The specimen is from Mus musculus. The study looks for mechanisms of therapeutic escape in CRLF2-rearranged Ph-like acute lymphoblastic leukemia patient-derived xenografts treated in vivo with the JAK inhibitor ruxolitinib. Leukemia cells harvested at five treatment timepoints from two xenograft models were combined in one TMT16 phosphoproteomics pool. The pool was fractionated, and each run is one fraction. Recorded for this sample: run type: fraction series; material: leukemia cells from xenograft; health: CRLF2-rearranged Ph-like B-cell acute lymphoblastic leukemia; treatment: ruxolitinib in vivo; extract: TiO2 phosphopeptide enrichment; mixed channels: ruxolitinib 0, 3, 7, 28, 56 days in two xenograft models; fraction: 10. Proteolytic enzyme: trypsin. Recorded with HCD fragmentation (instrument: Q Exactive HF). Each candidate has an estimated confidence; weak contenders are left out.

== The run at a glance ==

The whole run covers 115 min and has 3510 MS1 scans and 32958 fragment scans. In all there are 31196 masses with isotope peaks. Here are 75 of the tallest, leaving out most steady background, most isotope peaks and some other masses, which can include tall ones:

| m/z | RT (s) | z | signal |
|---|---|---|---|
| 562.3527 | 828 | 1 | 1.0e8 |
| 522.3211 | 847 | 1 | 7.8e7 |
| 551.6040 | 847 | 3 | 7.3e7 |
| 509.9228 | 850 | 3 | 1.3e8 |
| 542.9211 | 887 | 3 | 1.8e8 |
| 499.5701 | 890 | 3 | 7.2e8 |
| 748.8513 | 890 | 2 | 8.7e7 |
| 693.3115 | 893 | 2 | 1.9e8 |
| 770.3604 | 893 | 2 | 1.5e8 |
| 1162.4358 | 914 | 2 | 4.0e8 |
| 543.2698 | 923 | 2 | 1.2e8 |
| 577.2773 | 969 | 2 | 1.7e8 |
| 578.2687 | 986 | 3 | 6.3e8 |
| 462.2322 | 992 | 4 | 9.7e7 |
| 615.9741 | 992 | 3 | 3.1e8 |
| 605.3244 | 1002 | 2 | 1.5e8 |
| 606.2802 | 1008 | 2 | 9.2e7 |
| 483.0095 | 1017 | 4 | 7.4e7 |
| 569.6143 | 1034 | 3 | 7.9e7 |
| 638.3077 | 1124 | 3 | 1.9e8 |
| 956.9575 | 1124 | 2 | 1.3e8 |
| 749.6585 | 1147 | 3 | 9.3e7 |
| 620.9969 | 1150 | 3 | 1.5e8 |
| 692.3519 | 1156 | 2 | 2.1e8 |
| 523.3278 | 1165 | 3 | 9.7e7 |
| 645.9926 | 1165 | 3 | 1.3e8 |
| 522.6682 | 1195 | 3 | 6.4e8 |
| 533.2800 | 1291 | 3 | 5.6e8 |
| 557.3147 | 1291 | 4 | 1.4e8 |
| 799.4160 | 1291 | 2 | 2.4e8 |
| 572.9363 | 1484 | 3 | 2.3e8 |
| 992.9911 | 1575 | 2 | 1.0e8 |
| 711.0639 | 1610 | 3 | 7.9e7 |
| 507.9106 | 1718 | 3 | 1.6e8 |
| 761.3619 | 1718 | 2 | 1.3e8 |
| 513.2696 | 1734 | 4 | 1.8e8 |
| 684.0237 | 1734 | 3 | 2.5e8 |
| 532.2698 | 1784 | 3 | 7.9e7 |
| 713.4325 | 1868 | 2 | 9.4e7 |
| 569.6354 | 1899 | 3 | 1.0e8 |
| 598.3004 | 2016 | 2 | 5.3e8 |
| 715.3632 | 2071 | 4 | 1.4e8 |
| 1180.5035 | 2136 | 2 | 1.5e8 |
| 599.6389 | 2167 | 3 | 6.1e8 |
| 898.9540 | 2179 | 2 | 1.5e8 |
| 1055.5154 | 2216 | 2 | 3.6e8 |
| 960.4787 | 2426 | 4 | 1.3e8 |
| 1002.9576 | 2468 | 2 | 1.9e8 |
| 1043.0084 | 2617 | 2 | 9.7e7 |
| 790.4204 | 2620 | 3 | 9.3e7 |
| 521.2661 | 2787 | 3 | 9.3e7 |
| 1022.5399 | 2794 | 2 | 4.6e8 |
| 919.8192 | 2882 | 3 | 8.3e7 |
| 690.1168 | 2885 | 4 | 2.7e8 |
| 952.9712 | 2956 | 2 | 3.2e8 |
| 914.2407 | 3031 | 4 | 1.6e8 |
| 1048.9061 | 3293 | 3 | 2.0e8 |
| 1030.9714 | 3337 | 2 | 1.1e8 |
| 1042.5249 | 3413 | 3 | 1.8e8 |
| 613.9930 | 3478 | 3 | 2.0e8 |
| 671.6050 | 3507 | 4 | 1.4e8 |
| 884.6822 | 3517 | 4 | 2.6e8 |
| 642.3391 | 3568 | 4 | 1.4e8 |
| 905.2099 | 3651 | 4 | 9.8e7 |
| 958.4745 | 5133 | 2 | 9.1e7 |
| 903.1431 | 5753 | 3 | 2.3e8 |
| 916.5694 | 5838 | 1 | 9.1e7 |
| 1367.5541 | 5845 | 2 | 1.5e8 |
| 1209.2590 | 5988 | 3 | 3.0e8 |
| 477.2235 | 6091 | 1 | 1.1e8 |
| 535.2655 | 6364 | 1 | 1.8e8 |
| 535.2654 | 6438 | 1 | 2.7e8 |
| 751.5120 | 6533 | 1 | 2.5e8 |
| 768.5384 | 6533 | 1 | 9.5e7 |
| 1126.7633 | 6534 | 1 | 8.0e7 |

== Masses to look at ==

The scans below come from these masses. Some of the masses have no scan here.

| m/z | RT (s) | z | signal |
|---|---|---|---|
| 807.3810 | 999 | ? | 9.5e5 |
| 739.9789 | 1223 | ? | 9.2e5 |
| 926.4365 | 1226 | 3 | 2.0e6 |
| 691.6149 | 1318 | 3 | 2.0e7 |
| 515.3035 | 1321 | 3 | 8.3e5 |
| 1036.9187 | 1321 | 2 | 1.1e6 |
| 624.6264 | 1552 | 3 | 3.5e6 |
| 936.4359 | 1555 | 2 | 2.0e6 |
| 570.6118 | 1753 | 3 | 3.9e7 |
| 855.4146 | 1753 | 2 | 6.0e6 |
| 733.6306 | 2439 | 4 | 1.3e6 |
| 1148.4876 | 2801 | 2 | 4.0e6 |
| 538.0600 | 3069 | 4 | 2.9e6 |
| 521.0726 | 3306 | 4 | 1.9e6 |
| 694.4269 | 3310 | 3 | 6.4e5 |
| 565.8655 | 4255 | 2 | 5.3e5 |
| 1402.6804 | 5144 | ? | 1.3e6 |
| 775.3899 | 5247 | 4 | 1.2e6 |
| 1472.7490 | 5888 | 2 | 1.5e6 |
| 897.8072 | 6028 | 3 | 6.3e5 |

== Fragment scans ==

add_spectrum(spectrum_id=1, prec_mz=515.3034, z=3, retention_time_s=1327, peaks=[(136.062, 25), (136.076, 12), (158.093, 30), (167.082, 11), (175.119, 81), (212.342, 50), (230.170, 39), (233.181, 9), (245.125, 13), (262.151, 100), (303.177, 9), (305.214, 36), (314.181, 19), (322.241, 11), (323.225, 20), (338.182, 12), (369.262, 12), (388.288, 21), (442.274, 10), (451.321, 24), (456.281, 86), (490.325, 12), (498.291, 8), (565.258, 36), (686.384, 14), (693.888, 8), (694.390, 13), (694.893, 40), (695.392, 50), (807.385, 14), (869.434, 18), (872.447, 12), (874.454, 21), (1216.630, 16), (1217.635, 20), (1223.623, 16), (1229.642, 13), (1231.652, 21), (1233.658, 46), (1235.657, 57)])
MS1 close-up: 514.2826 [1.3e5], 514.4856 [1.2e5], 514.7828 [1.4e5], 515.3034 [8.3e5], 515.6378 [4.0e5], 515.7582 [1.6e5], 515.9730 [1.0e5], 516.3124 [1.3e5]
Peak assignments: 175.119 y1 +R, 262.151 y2 +S, 565.258 y5 +SSE, 807.385 y7 +LE, 369.262 b1++ +(tmtpro)-K(tmtpro), 490.325 b3++ +LE, 158.093 y1-NH3, 245.125 y2-NH3, 305.214 tag ion
Likeliest peptide: (tmtpro)-K(tmtpro)LESSESR
Est. probability: 0.99

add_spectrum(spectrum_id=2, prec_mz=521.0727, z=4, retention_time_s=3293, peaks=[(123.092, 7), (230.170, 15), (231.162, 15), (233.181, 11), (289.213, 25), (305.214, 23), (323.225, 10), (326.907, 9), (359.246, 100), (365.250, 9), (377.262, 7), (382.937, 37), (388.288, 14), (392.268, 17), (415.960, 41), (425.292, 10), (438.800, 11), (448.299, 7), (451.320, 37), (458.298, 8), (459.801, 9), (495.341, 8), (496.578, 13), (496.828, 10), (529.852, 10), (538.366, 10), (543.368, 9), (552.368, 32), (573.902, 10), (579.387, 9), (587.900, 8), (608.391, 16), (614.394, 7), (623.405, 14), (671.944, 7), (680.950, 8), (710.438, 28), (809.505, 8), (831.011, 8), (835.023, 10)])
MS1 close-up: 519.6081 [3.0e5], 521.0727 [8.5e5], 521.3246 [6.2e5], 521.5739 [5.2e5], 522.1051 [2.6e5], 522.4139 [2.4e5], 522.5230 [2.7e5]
Peak assignments: 451.320 y1 +K(tmtpro), 552.368 y2 +T, 623.405 y3 +A, 710.438 y4 +S, 809.505 y5 +V, 231.162 b1++ +(tmtpro)-R, 438.800 b2-NH3++, 495.341 b3-NH3++, 538.366 b4-H3PO4++, 587.900 b5-H3PO4++, 680.950 b7-H3PO4++, 496.578 parent-H3PO4++++, 305.214 tag ion, 496.828 parent-H3PO4++++ isotope
Likeliest peptide: (tmtpro)-RK(tmtpro)IS(ph)VVSATK(tmtpro)
Est. probability: 0.99

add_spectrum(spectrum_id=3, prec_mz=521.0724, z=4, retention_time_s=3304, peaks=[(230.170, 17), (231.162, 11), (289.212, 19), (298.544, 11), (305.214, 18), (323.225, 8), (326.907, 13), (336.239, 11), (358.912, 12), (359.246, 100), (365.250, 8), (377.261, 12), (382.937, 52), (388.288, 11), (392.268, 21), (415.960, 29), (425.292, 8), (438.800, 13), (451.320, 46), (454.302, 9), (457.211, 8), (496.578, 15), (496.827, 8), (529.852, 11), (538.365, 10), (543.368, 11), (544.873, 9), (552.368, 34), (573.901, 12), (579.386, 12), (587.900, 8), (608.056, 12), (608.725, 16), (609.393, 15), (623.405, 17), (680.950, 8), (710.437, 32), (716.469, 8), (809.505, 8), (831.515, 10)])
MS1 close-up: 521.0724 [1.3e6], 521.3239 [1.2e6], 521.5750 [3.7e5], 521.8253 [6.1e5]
Same precursor as scan 2 and at about the same time. Recurring here: that scan's b1++, y1, y2, y3, y4 and y5.
Peak assignments: 451.320 y1 +K(tmtpro), 552.368 y2 +T, 623.405 y3 +A, 710.437 y4 +S, 809.505 y5 +V, 231.162 b1++ +(tmtpro)-R, 298.544 b2+++ +K(tmtpro), 336.239 b3+++ +I, 438.800 b2-NH3++, 538.365 b4-H3PO4++, 587.900 b5-H3PO4++, 680.950 b7-H3PO4++, 716.469 b8-H3PO4++, 496.578 parent-H3PO4++++, 305.214 tag ion, 496.827 parent-H3PO4++++ isotope
Likeliest peptide: (tmtpro)-RK(tmtpro)IS(ph)VVSATK(tmtpro)
Est. probability: 0.99

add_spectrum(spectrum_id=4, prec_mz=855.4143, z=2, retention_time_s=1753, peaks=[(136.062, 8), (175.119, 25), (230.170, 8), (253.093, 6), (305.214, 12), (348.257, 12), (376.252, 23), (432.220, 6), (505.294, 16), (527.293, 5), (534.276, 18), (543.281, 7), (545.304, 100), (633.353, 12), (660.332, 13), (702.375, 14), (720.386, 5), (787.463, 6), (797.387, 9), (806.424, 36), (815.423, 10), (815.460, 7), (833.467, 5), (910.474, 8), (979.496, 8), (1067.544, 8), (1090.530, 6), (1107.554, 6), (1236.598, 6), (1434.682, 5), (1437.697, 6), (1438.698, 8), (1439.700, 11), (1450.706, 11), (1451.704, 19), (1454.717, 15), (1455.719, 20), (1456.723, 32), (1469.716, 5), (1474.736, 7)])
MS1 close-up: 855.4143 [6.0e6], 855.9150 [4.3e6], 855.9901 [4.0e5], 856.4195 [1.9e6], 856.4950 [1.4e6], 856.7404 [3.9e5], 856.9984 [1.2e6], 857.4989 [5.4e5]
Peak assignments: 175.119 y1 +R, 432.220 y3 +QE, 545.304 y4 +L, 660.332 y5 +D, 797.387 y6 +H, 910.474 y7 +L, 376.252 b1 +(tmtpro)-A, 505.294 b2 +E, 633.353 b3 +Q, 527.293 y4-H2O, 979.496 y8-H3PO4, 1107.554 y9-H3PO4, 1236.598 y10-H3PO4, 702.375 b4-H3PO4, 815.460 b5-H3PO4, 1067.544 b7-H3PO4, 534.276 b7-H3PO4++, 348.257 a1, 806.424 parent-H3PO4++, 253.093 int. HD, 305.214 tag ion
Likeliest peptide: (tmtpro)-AEQS(ph)LHDLQER
Est. probability: 0.99

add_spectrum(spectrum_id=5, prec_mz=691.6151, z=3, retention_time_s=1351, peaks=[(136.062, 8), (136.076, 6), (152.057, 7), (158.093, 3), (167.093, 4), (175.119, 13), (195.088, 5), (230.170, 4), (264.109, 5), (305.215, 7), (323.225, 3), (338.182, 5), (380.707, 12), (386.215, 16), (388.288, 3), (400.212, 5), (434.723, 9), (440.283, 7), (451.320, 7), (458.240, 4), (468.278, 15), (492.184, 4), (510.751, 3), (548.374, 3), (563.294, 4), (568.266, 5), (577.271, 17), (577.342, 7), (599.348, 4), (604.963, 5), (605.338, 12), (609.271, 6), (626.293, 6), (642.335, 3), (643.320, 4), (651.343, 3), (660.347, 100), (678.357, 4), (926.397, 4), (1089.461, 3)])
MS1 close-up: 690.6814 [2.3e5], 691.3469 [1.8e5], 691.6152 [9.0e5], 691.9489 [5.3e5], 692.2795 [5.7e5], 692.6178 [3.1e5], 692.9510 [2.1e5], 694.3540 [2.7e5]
Peak assignments: 175.119 y1 +R, 338.182 y2 +Y, 468.278 b1 +(tmtpro)-Y, 605.338 b2 +H, 400.212 b4++ +GH, 158.093 y1-NH3, 563.294 y5-H3PO4, 660.347 y6-H3PO4, 434.723 b5-H3PO4++, 609.271 b8-H3PO4++, 440.283 a1, 577.342 a2, 167.093 int. HG-CO, 195.088 int. HG, 136.076 immonium Y, 305.215 tag ion
Likeliest peptide: (tmtpro)-YHGHS(ph)M(ox)SDPGVS(ph)YR
Est. probability: 0.90
Competing matches: (tmtpro)-YHGHSM(ox)S(ph)DPGVS(ph)YR (confidence 0.05)
Localization is not certain.

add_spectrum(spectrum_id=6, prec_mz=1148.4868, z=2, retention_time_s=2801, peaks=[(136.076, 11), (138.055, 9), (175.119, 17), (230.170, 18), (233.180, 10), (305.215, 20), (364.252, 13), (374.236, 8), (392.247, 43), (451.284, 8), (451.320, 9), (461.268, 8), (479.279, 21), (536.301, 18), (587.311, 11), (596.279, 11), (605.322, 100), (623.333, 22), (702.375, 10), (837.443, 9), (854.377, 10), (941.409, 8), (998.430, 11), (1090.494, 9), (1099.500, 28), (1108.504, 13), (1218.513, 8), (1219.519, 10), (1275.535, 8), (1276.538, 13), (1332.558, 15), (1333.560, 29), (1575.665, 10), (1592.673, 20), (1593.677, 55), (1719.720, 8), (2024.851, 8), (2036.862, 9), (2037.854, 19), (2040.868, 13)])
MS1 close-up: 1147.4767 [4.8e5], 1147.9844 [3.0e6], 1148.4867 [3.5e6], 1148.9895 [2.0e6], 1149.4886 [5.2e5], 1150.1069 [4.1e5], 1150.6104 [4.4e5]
Peak assignments: no assignments
Likeliest peptide: unidentified

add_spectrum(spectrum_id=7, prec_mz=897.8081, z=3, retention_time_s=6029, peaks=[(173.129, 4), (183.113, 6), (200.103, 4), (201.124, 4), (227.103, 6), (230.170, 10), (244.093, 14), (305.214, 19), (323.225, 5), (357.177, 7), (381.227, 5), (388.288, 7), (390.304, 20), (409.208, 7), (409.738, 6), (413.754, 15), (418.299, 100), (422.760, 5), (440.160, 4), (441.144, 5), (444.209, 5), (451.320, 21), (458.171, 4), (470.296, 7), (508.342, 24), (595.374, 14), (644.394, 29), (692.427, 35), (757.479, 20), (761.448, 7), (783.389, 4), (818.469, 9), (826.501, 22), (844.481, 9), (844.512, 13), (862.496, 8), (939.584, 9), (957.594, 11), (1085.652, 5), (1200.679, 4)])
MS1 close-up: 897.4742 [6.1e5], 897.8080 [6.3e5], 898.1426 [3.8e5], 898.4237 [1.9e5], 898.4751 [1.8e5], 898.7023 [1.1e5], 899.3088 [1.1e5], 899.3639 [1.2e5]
Peak assignments: 451.320 y1 +K(tmtpro), 508.342 y2 +G, 595.374 y3 +S, 692.427 y4 +P, 418.299 b1 +(tmtpro)-I, 644.394 b3 +PE, 757.479 b4 +I, 844.512 b5 +S, 957.594 b6 +I, 1085.652 b7 +Q, 1200.679 b8 +D, 761.448 y5-H3PO4, 381.227 y5-H3PO4++, 862.496 y6-H3PO4, 826.501 b5-H2O, 939.584 b6-H2O, 390.304 a1, 173.129 int. IS-CO, 183.113 int. IS-H2O, 200.103 int. AQ, 201.124 int. IS, 227.103 int. PE, 244.093 int. QD, 357.177 int. IQD, 444.209 int. SIQD, 305.214 tag ion
Likeliest peptide: (tmtpro)-IPEISIQDMTAQVTS(ph)PSGK(tmtpro) picked at isotope +1
Est. probability: 0.98

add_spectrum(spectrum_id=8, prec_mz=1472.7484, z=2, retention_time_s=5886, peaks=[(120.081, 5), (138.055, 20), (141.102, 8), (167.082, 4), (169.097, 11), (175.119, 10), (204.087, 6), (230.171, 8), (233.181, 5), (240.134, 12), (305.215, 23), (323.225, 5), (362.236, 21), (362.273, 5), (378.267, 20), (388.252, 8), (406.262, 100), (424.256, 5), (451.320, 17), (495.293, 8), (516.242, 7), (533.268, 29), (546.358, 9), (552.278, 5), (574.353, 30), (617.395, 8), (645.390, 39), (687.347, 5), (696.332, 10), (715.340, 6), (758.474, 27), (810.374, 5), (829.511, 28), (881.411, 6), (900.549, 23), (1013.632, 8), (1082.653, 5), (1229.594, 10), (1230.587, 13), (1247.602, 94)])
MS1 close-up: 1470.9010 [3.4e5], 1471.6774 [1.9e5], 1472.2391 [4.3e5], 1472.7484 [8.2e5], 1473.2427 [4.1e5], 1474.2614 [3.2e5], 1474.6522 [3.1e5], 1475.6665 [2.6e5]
Peak assignments: 175.119 y1 +R, 533.268 y5, 696.332 y6 +Y, 810.374 y7 +N, 881.411 y8 +A, 1247.602 y12, 406.262 b1 +(tmtpro)-T, 574.353 b3 +PA, 645.390 b4 +A, 758.474 b5 +L, 829.511 b6 +A, 900.549 b7 +A, 1013.632 b8 +L, 516.242 y5-NH3, 1229.594 y12-H2O, 1230.587 y12-NH3, 1082.653 b9-H2O, 378.267 a1, 546.358 a3, 617.395 a4, 141.102 int. PA-CO, 169.097 int. PA, 240.134 int. PAA, 424.256 int. PAALA, 495.293 int. PAALAA, 552.278 int. PPTAAN, 305.215 tag ion
Likeliest peptide: (tmtpro)-TPAALAALSLTGSGT(ph)PPTAANYPSSSR picked at isotope +1
Est. probability: 0.40
Competing matches: (tmtpro)-TPAALAALS(ph)LTGSGTPPTAANYPSSSR picked at isotope +1 (confidence 0.40); (tmtpro)-TPAALAALSLT(ph)GSGTPPTAANYPSSSR picked at isotope +1 (confidence 0.10); (tmtpro)-TPAALAALSLTGS(ph)GTPPTAANYPSSSR picked at isotope +1 (confidence 0.10)
Localization is not certain.

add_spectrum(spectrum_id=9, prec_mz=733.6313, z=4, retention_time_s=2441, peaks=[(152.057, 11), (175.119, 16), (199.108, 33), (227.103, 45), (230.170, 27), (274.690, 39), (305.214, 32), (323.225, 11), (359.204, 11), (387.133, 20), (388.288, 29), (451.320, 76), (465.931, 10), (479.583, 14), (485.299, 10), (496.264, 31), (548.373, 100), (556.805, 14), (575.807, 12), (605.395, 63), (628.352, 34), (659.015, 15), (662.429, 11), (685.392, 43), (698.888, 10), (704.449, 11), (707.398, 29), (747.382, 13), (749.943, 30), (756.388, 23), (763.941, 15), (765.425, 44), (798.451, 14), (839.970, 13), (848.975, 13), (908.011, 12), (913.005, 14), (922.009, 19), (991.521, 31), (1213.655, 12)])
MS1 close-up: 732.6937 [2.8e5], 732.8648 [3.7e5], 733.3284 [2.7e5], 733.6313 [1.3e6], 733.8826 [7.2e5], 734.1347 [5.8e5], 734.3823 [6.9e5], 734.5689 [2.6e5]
Peak assignments: 451.320 y1 +K(tmtpro), 548.373 y2 +P, 274.690 y2++, 605.395 y3 +G, 765.425 y4 +C(cam), 991.521 y6 +PE, 496.264 y6++, 704.449 b3 +(tmtpro)-SRR, 756.388 b11++, 485.299 b6-H3PO4++, 575.807 b7-H2O++, 707.398 b11-H3PO4++, 747.382 b11-H2O++, 763.941 b12-H3PO4++, 922.009 b15-H3PO4++, 199.108 int. PE-CO, 227.103 int. PE, 387.133 int. PEC(cam), 305.214 tag ion
Likeliest peptide: (tmtpro)-SRRPS(ph)VTQGTGLSTQPEC(cam)GPK(tmtpro)
Est. probability: 0.85
Competing matches: (tmtpro)-SRRPSVT(ph)QGTGLSTQPEC(cam)GPK(tmtpro) (confidence 0.05)
Localization is not certain.

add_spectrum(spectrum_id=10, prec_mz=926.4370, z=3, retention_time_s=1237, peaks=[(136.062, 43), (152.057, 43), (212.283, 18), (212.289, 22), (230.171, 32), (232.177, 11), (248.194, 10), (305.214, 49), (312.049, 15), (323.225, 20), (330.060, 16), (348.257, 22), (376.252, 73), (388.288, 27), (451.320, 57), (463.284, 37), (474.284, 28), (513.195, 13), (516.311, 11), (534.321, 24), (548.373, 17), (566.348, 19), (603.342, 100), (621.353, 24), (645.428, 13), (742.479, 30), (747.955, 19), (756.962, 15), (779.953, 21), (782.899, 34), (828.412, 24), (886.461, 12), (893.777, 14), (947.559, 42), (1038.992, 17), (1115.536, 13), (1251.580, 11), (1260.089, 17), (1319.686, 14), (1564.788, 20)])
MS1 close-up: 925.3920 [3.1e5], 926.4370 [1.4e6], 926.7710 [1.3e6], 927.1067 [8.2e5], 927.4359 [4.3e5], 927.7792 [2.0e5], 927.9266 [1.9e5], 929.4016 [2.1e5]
Peak assignments: 451.320 y1 +K(tmtpro), 566.348 y2 +D, 947.559 y5 +PQR, 474.284 y5++, 1319.686 y9, 1564.788 y12 +SGT, 782.899 y12++, 1038.992 y17++, 376.252 b1 +(tmtpro)-A, 463.284 b2 +S, 534.321 b3 +A, 516.311 b3-H2O, 603.342 b4-H3PO4, 886.461 b7-H3PO4, 1115.536 b9-H3PO4, 348.257 a1, 893.777 parent-H3PO4+++, 513.195 int. PGEND, 305.214 tag ion
Likeliest peptide: (tmtpro)-ASAS(ph)PGENDSGTGGEEPQRDK(tmtpro)
Est. probability: 0.99

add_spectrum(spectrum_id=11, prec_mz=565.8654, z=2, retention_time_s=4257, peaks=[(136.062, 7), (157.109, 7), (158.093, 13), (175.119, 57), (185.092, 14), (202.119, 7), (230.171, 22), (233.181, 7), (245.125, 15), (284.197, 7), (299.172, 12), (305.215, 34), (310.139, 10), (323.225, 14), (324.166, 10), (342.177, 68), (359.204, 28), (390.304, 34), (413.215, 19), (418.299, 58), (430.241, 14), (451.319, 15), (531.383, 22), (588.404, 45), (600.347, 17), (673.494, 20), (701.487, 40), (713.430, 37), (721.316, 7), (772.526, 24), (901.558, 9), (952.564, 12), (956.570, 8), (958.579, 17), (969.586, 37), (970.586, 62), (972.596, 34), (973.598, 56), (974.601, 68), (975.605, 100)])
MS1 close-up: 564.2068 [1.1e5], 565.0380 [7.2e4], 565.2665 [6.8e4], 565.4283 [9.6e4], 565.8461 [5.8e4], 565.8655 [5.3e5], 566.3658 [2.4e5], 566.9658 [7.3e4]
Peak assignments: 175.119 y1 +R, 359.204 y3 +PS, 430.241 y4 +A, 600.347 y6 +GL, 713.430 y7 +L, 418.299 b1 +(tmtpro)-I, 531.383 b2 +L, 588.404 b3 +G, 701.487 b4 +L, 772.526 b5 +A, 157.109 y1-H2O, 158.093 y1-NH3, 245.125 y2-NH3, 342.177 y3-NH3, 413.215 y4-NH3, 390.304 a1, 673.494 a4, 185.092 int. PS, 284.197 int. LGL, 305.215 tag ion
Likeliest peptide: (tmtpro)-ILGLAPSR
Est. probability: 0.99

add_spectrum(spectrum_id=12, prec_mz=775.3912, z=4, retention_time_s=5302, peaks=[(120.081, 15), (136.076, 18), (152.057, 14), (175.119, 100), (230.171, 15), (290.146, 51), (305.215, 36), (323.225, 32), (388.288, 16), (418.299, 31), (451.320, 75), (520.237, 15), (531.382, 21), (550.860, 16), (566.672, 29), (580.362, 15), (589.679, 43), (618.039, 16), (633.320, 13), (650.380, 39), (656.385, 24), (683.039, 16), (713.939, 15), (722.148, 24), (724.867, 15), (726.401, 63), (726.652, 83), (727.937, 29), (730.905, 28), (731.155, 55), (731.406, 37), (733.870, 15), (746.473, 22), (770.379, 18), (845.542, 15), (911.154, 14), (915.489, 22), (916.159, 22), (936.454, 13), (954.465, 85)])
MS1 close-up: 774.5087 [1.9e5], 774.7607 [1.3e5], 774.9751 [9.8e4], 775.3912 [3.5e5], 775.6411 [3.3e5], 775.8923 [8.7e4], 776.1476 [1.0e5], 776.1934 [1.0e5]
Peak assignments: 175.119 y1 +R, 290.146 y2 +D, 520.237 y4 +TE, 633.320 y5 +L, 770.379 y6 +H, 954.465 y8 +PS, 418.299 b1 +(tmtpro)-L, 531.382 b2 +L, 746.473 b4 +SQ, 845.542 b5 +V, 550.860 b7++ +VR, 727.937 b10++ +PQE, 566.672 b12+++ +SR, 936.454 y8-H2O, 305.215 tag ion
Likeliest peptide: (tmtpro)-LLSQVVRPQESRS(ph)LS(ph)PSHLTEDR
Est. probability: 0.55
Competing matches: (tmtpro)-LLSQVVRPQES(ph)RSLS(ph)PSHLTEDR (confidence 0.35)
Localization is not certain.

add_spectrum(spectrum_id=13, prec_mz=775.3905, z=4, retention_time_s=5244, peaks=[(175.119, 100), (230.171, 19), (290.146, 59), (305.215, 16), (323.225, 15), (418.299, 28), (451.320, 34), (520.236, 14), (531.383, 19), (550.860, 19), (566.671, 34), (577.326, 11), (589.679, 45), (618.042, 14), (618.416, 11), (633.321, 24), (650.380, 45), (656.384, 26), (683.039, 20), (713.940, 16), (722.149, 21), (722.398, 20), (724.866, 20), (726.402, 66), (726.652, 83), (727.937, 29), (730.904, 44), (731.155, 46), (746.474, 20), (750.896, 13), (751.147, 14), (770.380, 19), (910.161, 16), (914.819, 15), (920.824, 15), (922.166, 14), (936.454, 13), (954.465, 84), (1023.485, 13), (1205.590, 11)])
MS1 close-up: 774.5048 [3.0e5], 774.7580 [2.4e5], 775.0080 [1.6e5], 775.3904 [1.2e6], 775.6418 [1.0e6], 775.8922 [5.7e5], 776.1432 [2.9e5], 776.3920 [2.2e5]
Peak assignments: 175.119 y1 +R, 290.146 y2 +D, 520.236 y4 +TE, 633.321 y5 +L, 770.380 y6 +H, 954.465 y8 +PS, 418.299 b1 +(tmtpro)-L, 531.383 b2 +L, 618.416 b3 +S, 746.474 b4 +Q, 550.860 b7++ +VVR, 727.937 b10++ +PQE, 566.671 b12+++ +SR, 936.454 y8-H2O, 1023.485 y9-H3PO4, 750.896 parent-H3PO4++++, 305.215 tag ion, 751.147 parent-H3PO4++++ isotope
Likeliest peptide: (tmtpro)-LLSQVVRPQESRS(ph)LS(ph)PSHLTEDR
Est. probability: 0.55
Competing matches: (tmtpro)-LLSQVVRPQES(ph)RSLS(ph)PSHLTEDR (confidence 0.40)
Localization is not certain.

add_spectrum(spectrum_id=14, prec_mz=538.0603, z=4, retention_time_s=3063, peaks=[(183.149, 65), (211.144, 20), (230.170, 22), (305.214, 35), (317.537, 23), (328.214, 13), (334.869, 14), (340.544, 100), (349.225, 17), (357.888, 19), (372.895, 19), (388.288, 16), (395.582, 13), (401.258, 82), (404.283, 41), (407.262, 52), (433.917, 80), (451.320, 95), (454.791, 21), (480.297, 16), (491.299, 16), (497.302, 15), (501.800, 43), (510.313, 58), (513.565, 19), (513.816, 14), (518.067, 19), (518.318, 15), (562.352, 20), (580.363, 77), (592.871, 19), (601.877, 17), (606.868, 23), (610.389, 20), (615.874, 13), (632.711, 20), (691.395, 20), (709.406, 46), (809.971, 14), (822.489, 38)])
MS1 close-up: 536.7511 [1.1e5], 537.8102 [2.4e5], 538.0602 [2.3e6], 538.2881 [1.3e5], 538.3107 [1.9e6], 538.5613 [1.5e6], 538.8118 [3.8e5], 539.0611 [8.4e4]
Peak assignments: 451.320 y1 +K(tmtpro), 580.363 y2 +E, 709.406 y3 +E, 822.489 y4 +L, 404.283 b1 +(tmtpro)-V, 349.225 b3++ +HR, 317.537 b5+++ +PR, 562.352 y2-H2O, 691.395 y3-H2O, 510.313 b6-H3PO4++, 513.565 parent-H3PO4++++, 305.214 tag ion, 513.816 parent-H3PO4++++ isotope
Likeliest peptide: (tmtpro)-VHRPRS(ph)PILEEK(tmtpro)
Est. probability: 0.99

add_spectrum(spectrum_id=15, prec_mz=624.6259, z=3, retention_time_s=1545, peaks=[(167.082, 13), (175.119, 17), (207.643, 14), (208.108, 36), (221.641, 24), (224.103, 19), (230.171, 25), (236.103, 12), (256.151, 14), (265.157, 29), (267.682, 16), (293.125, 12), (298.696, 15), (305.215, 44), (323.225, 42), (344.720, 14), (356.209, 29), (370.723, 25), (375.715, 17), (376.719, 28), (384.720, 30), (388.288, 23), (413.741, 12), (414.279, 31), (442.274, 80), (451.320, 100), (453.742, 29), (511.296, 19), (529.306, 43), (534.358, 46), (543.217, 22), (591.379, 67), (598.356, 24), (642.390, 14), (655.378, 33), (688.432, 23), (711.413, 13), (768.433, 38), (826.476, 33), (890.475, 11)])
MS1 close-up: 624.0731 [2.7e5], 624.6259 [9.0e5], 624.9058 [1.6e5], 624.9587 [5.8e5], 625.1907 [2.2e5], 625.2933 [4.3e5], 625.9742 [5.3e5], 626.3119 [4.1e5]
Peak assignments: 451.320 y1 +K(tmtpro), 598.356 y2 +M(ox), 655.378 y3 +G, 376.719 y4++ +P, 442.274 b1 +(tmtpro)-H, 221.641 b1++, 529.306 b2 +S, 265.157 b2++, 642.390 b3 +L, 534.358 y2-CH4SO, 591.379 y3-CH4SO, 688.432 y4-CH4SO, 344.720 y4-CH4SO++, 511.296 b2-H2O, 256.151 b2-H2O++, 711.413 b4-H3PO4, 356.209 b4-H3PO4++, 768.433 b5-H3PO4, 384.720 b5-H3PO4++, 414.279 a1, 305.215 tag ion
Likeliest peptide: (tmtpro)-HSLS(ph)GSS(ph)PGM(ox)K(tmtpro)
Est. probability: 0.85
Competing matches: (tmtpro)-HSLS(ph)GS(ph)SPGM(ox)K(tmtpro) (confidence 0.15)
Localization is not certain.

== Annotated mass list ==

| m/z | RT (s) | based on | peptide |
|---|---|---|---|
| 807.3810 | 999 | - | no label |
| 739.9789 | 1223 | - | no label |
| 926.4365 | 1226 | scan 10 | (tmtpro)-ASAS(ph)PGENDSGTGGEEPQRDK(tmtpro) |
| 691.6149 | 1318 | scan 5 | (tmtpro)-YHGHS(ph)M(ox)SDPGVS(ph)YR (site uncertain) |
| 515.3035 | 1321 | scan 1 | (tmtpro)-K(tmtpro)LESSESR |
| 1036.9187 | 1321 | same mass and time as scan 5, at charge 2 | (tmtpro)-YHGHS(ph)M(ox)SDPGVS(ph)YR (site uncertain) |
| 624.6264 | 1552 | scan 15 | (tmtpro)-HSLS(ph)GSS(ph)PGM(ox)K(tmtpro) (site uncertain) |
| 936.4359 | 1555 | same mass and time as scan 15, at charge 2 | (tmtpro)-HSLS(ph)GSS(ph)PGM(ox)K(tmtpro) (site uncertain) |
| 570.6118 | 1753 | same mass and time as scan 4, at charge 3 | (tmtpro)-AEQS(ph)LHDLQER |
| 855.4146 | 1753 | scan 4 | (tmtpro)-AEQS(ph)LHDLQER |
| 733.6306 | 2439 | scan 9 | (tmtpro)-SRRPS(ph)VTQGTGLSTQPEC(cam)GPK(tmtpro) (site uncertain) |
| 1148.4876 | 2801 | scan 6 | no label |
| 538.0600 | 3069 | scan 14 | (tmtpro)-VHRPRS(ph)PILEEK(tmtpro) |
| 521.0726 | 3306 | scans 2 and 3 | (tmtpro)-RK(tmtpro)IS(ph)VVSATK(tmtpro) |
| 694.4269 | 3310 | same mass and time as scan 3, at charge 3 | (tmtpro)-RK(tmtpro)IS(ph)VVSATK(tmtpro) |
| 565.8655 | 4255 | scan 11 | (tmtpro)-ILGLAPSR |
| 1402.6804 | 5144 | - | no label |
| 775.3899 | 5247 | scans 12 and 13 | (tmtpro)-LLSQVVRPQESRS(ph)LS(ph)PSHLTEDR (site uncertain) |
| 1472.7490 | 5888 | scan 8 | (tmtpro)-TPAALAALSLTGSGT(ph)PPTAANYPSSSR picked at isotope +1 (site uncertain) |
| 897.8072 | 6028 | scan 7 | (tmtpro)-IPEISIQDMTAQVTS(ph)PSGK(tmtpro) picked at isotope +1 |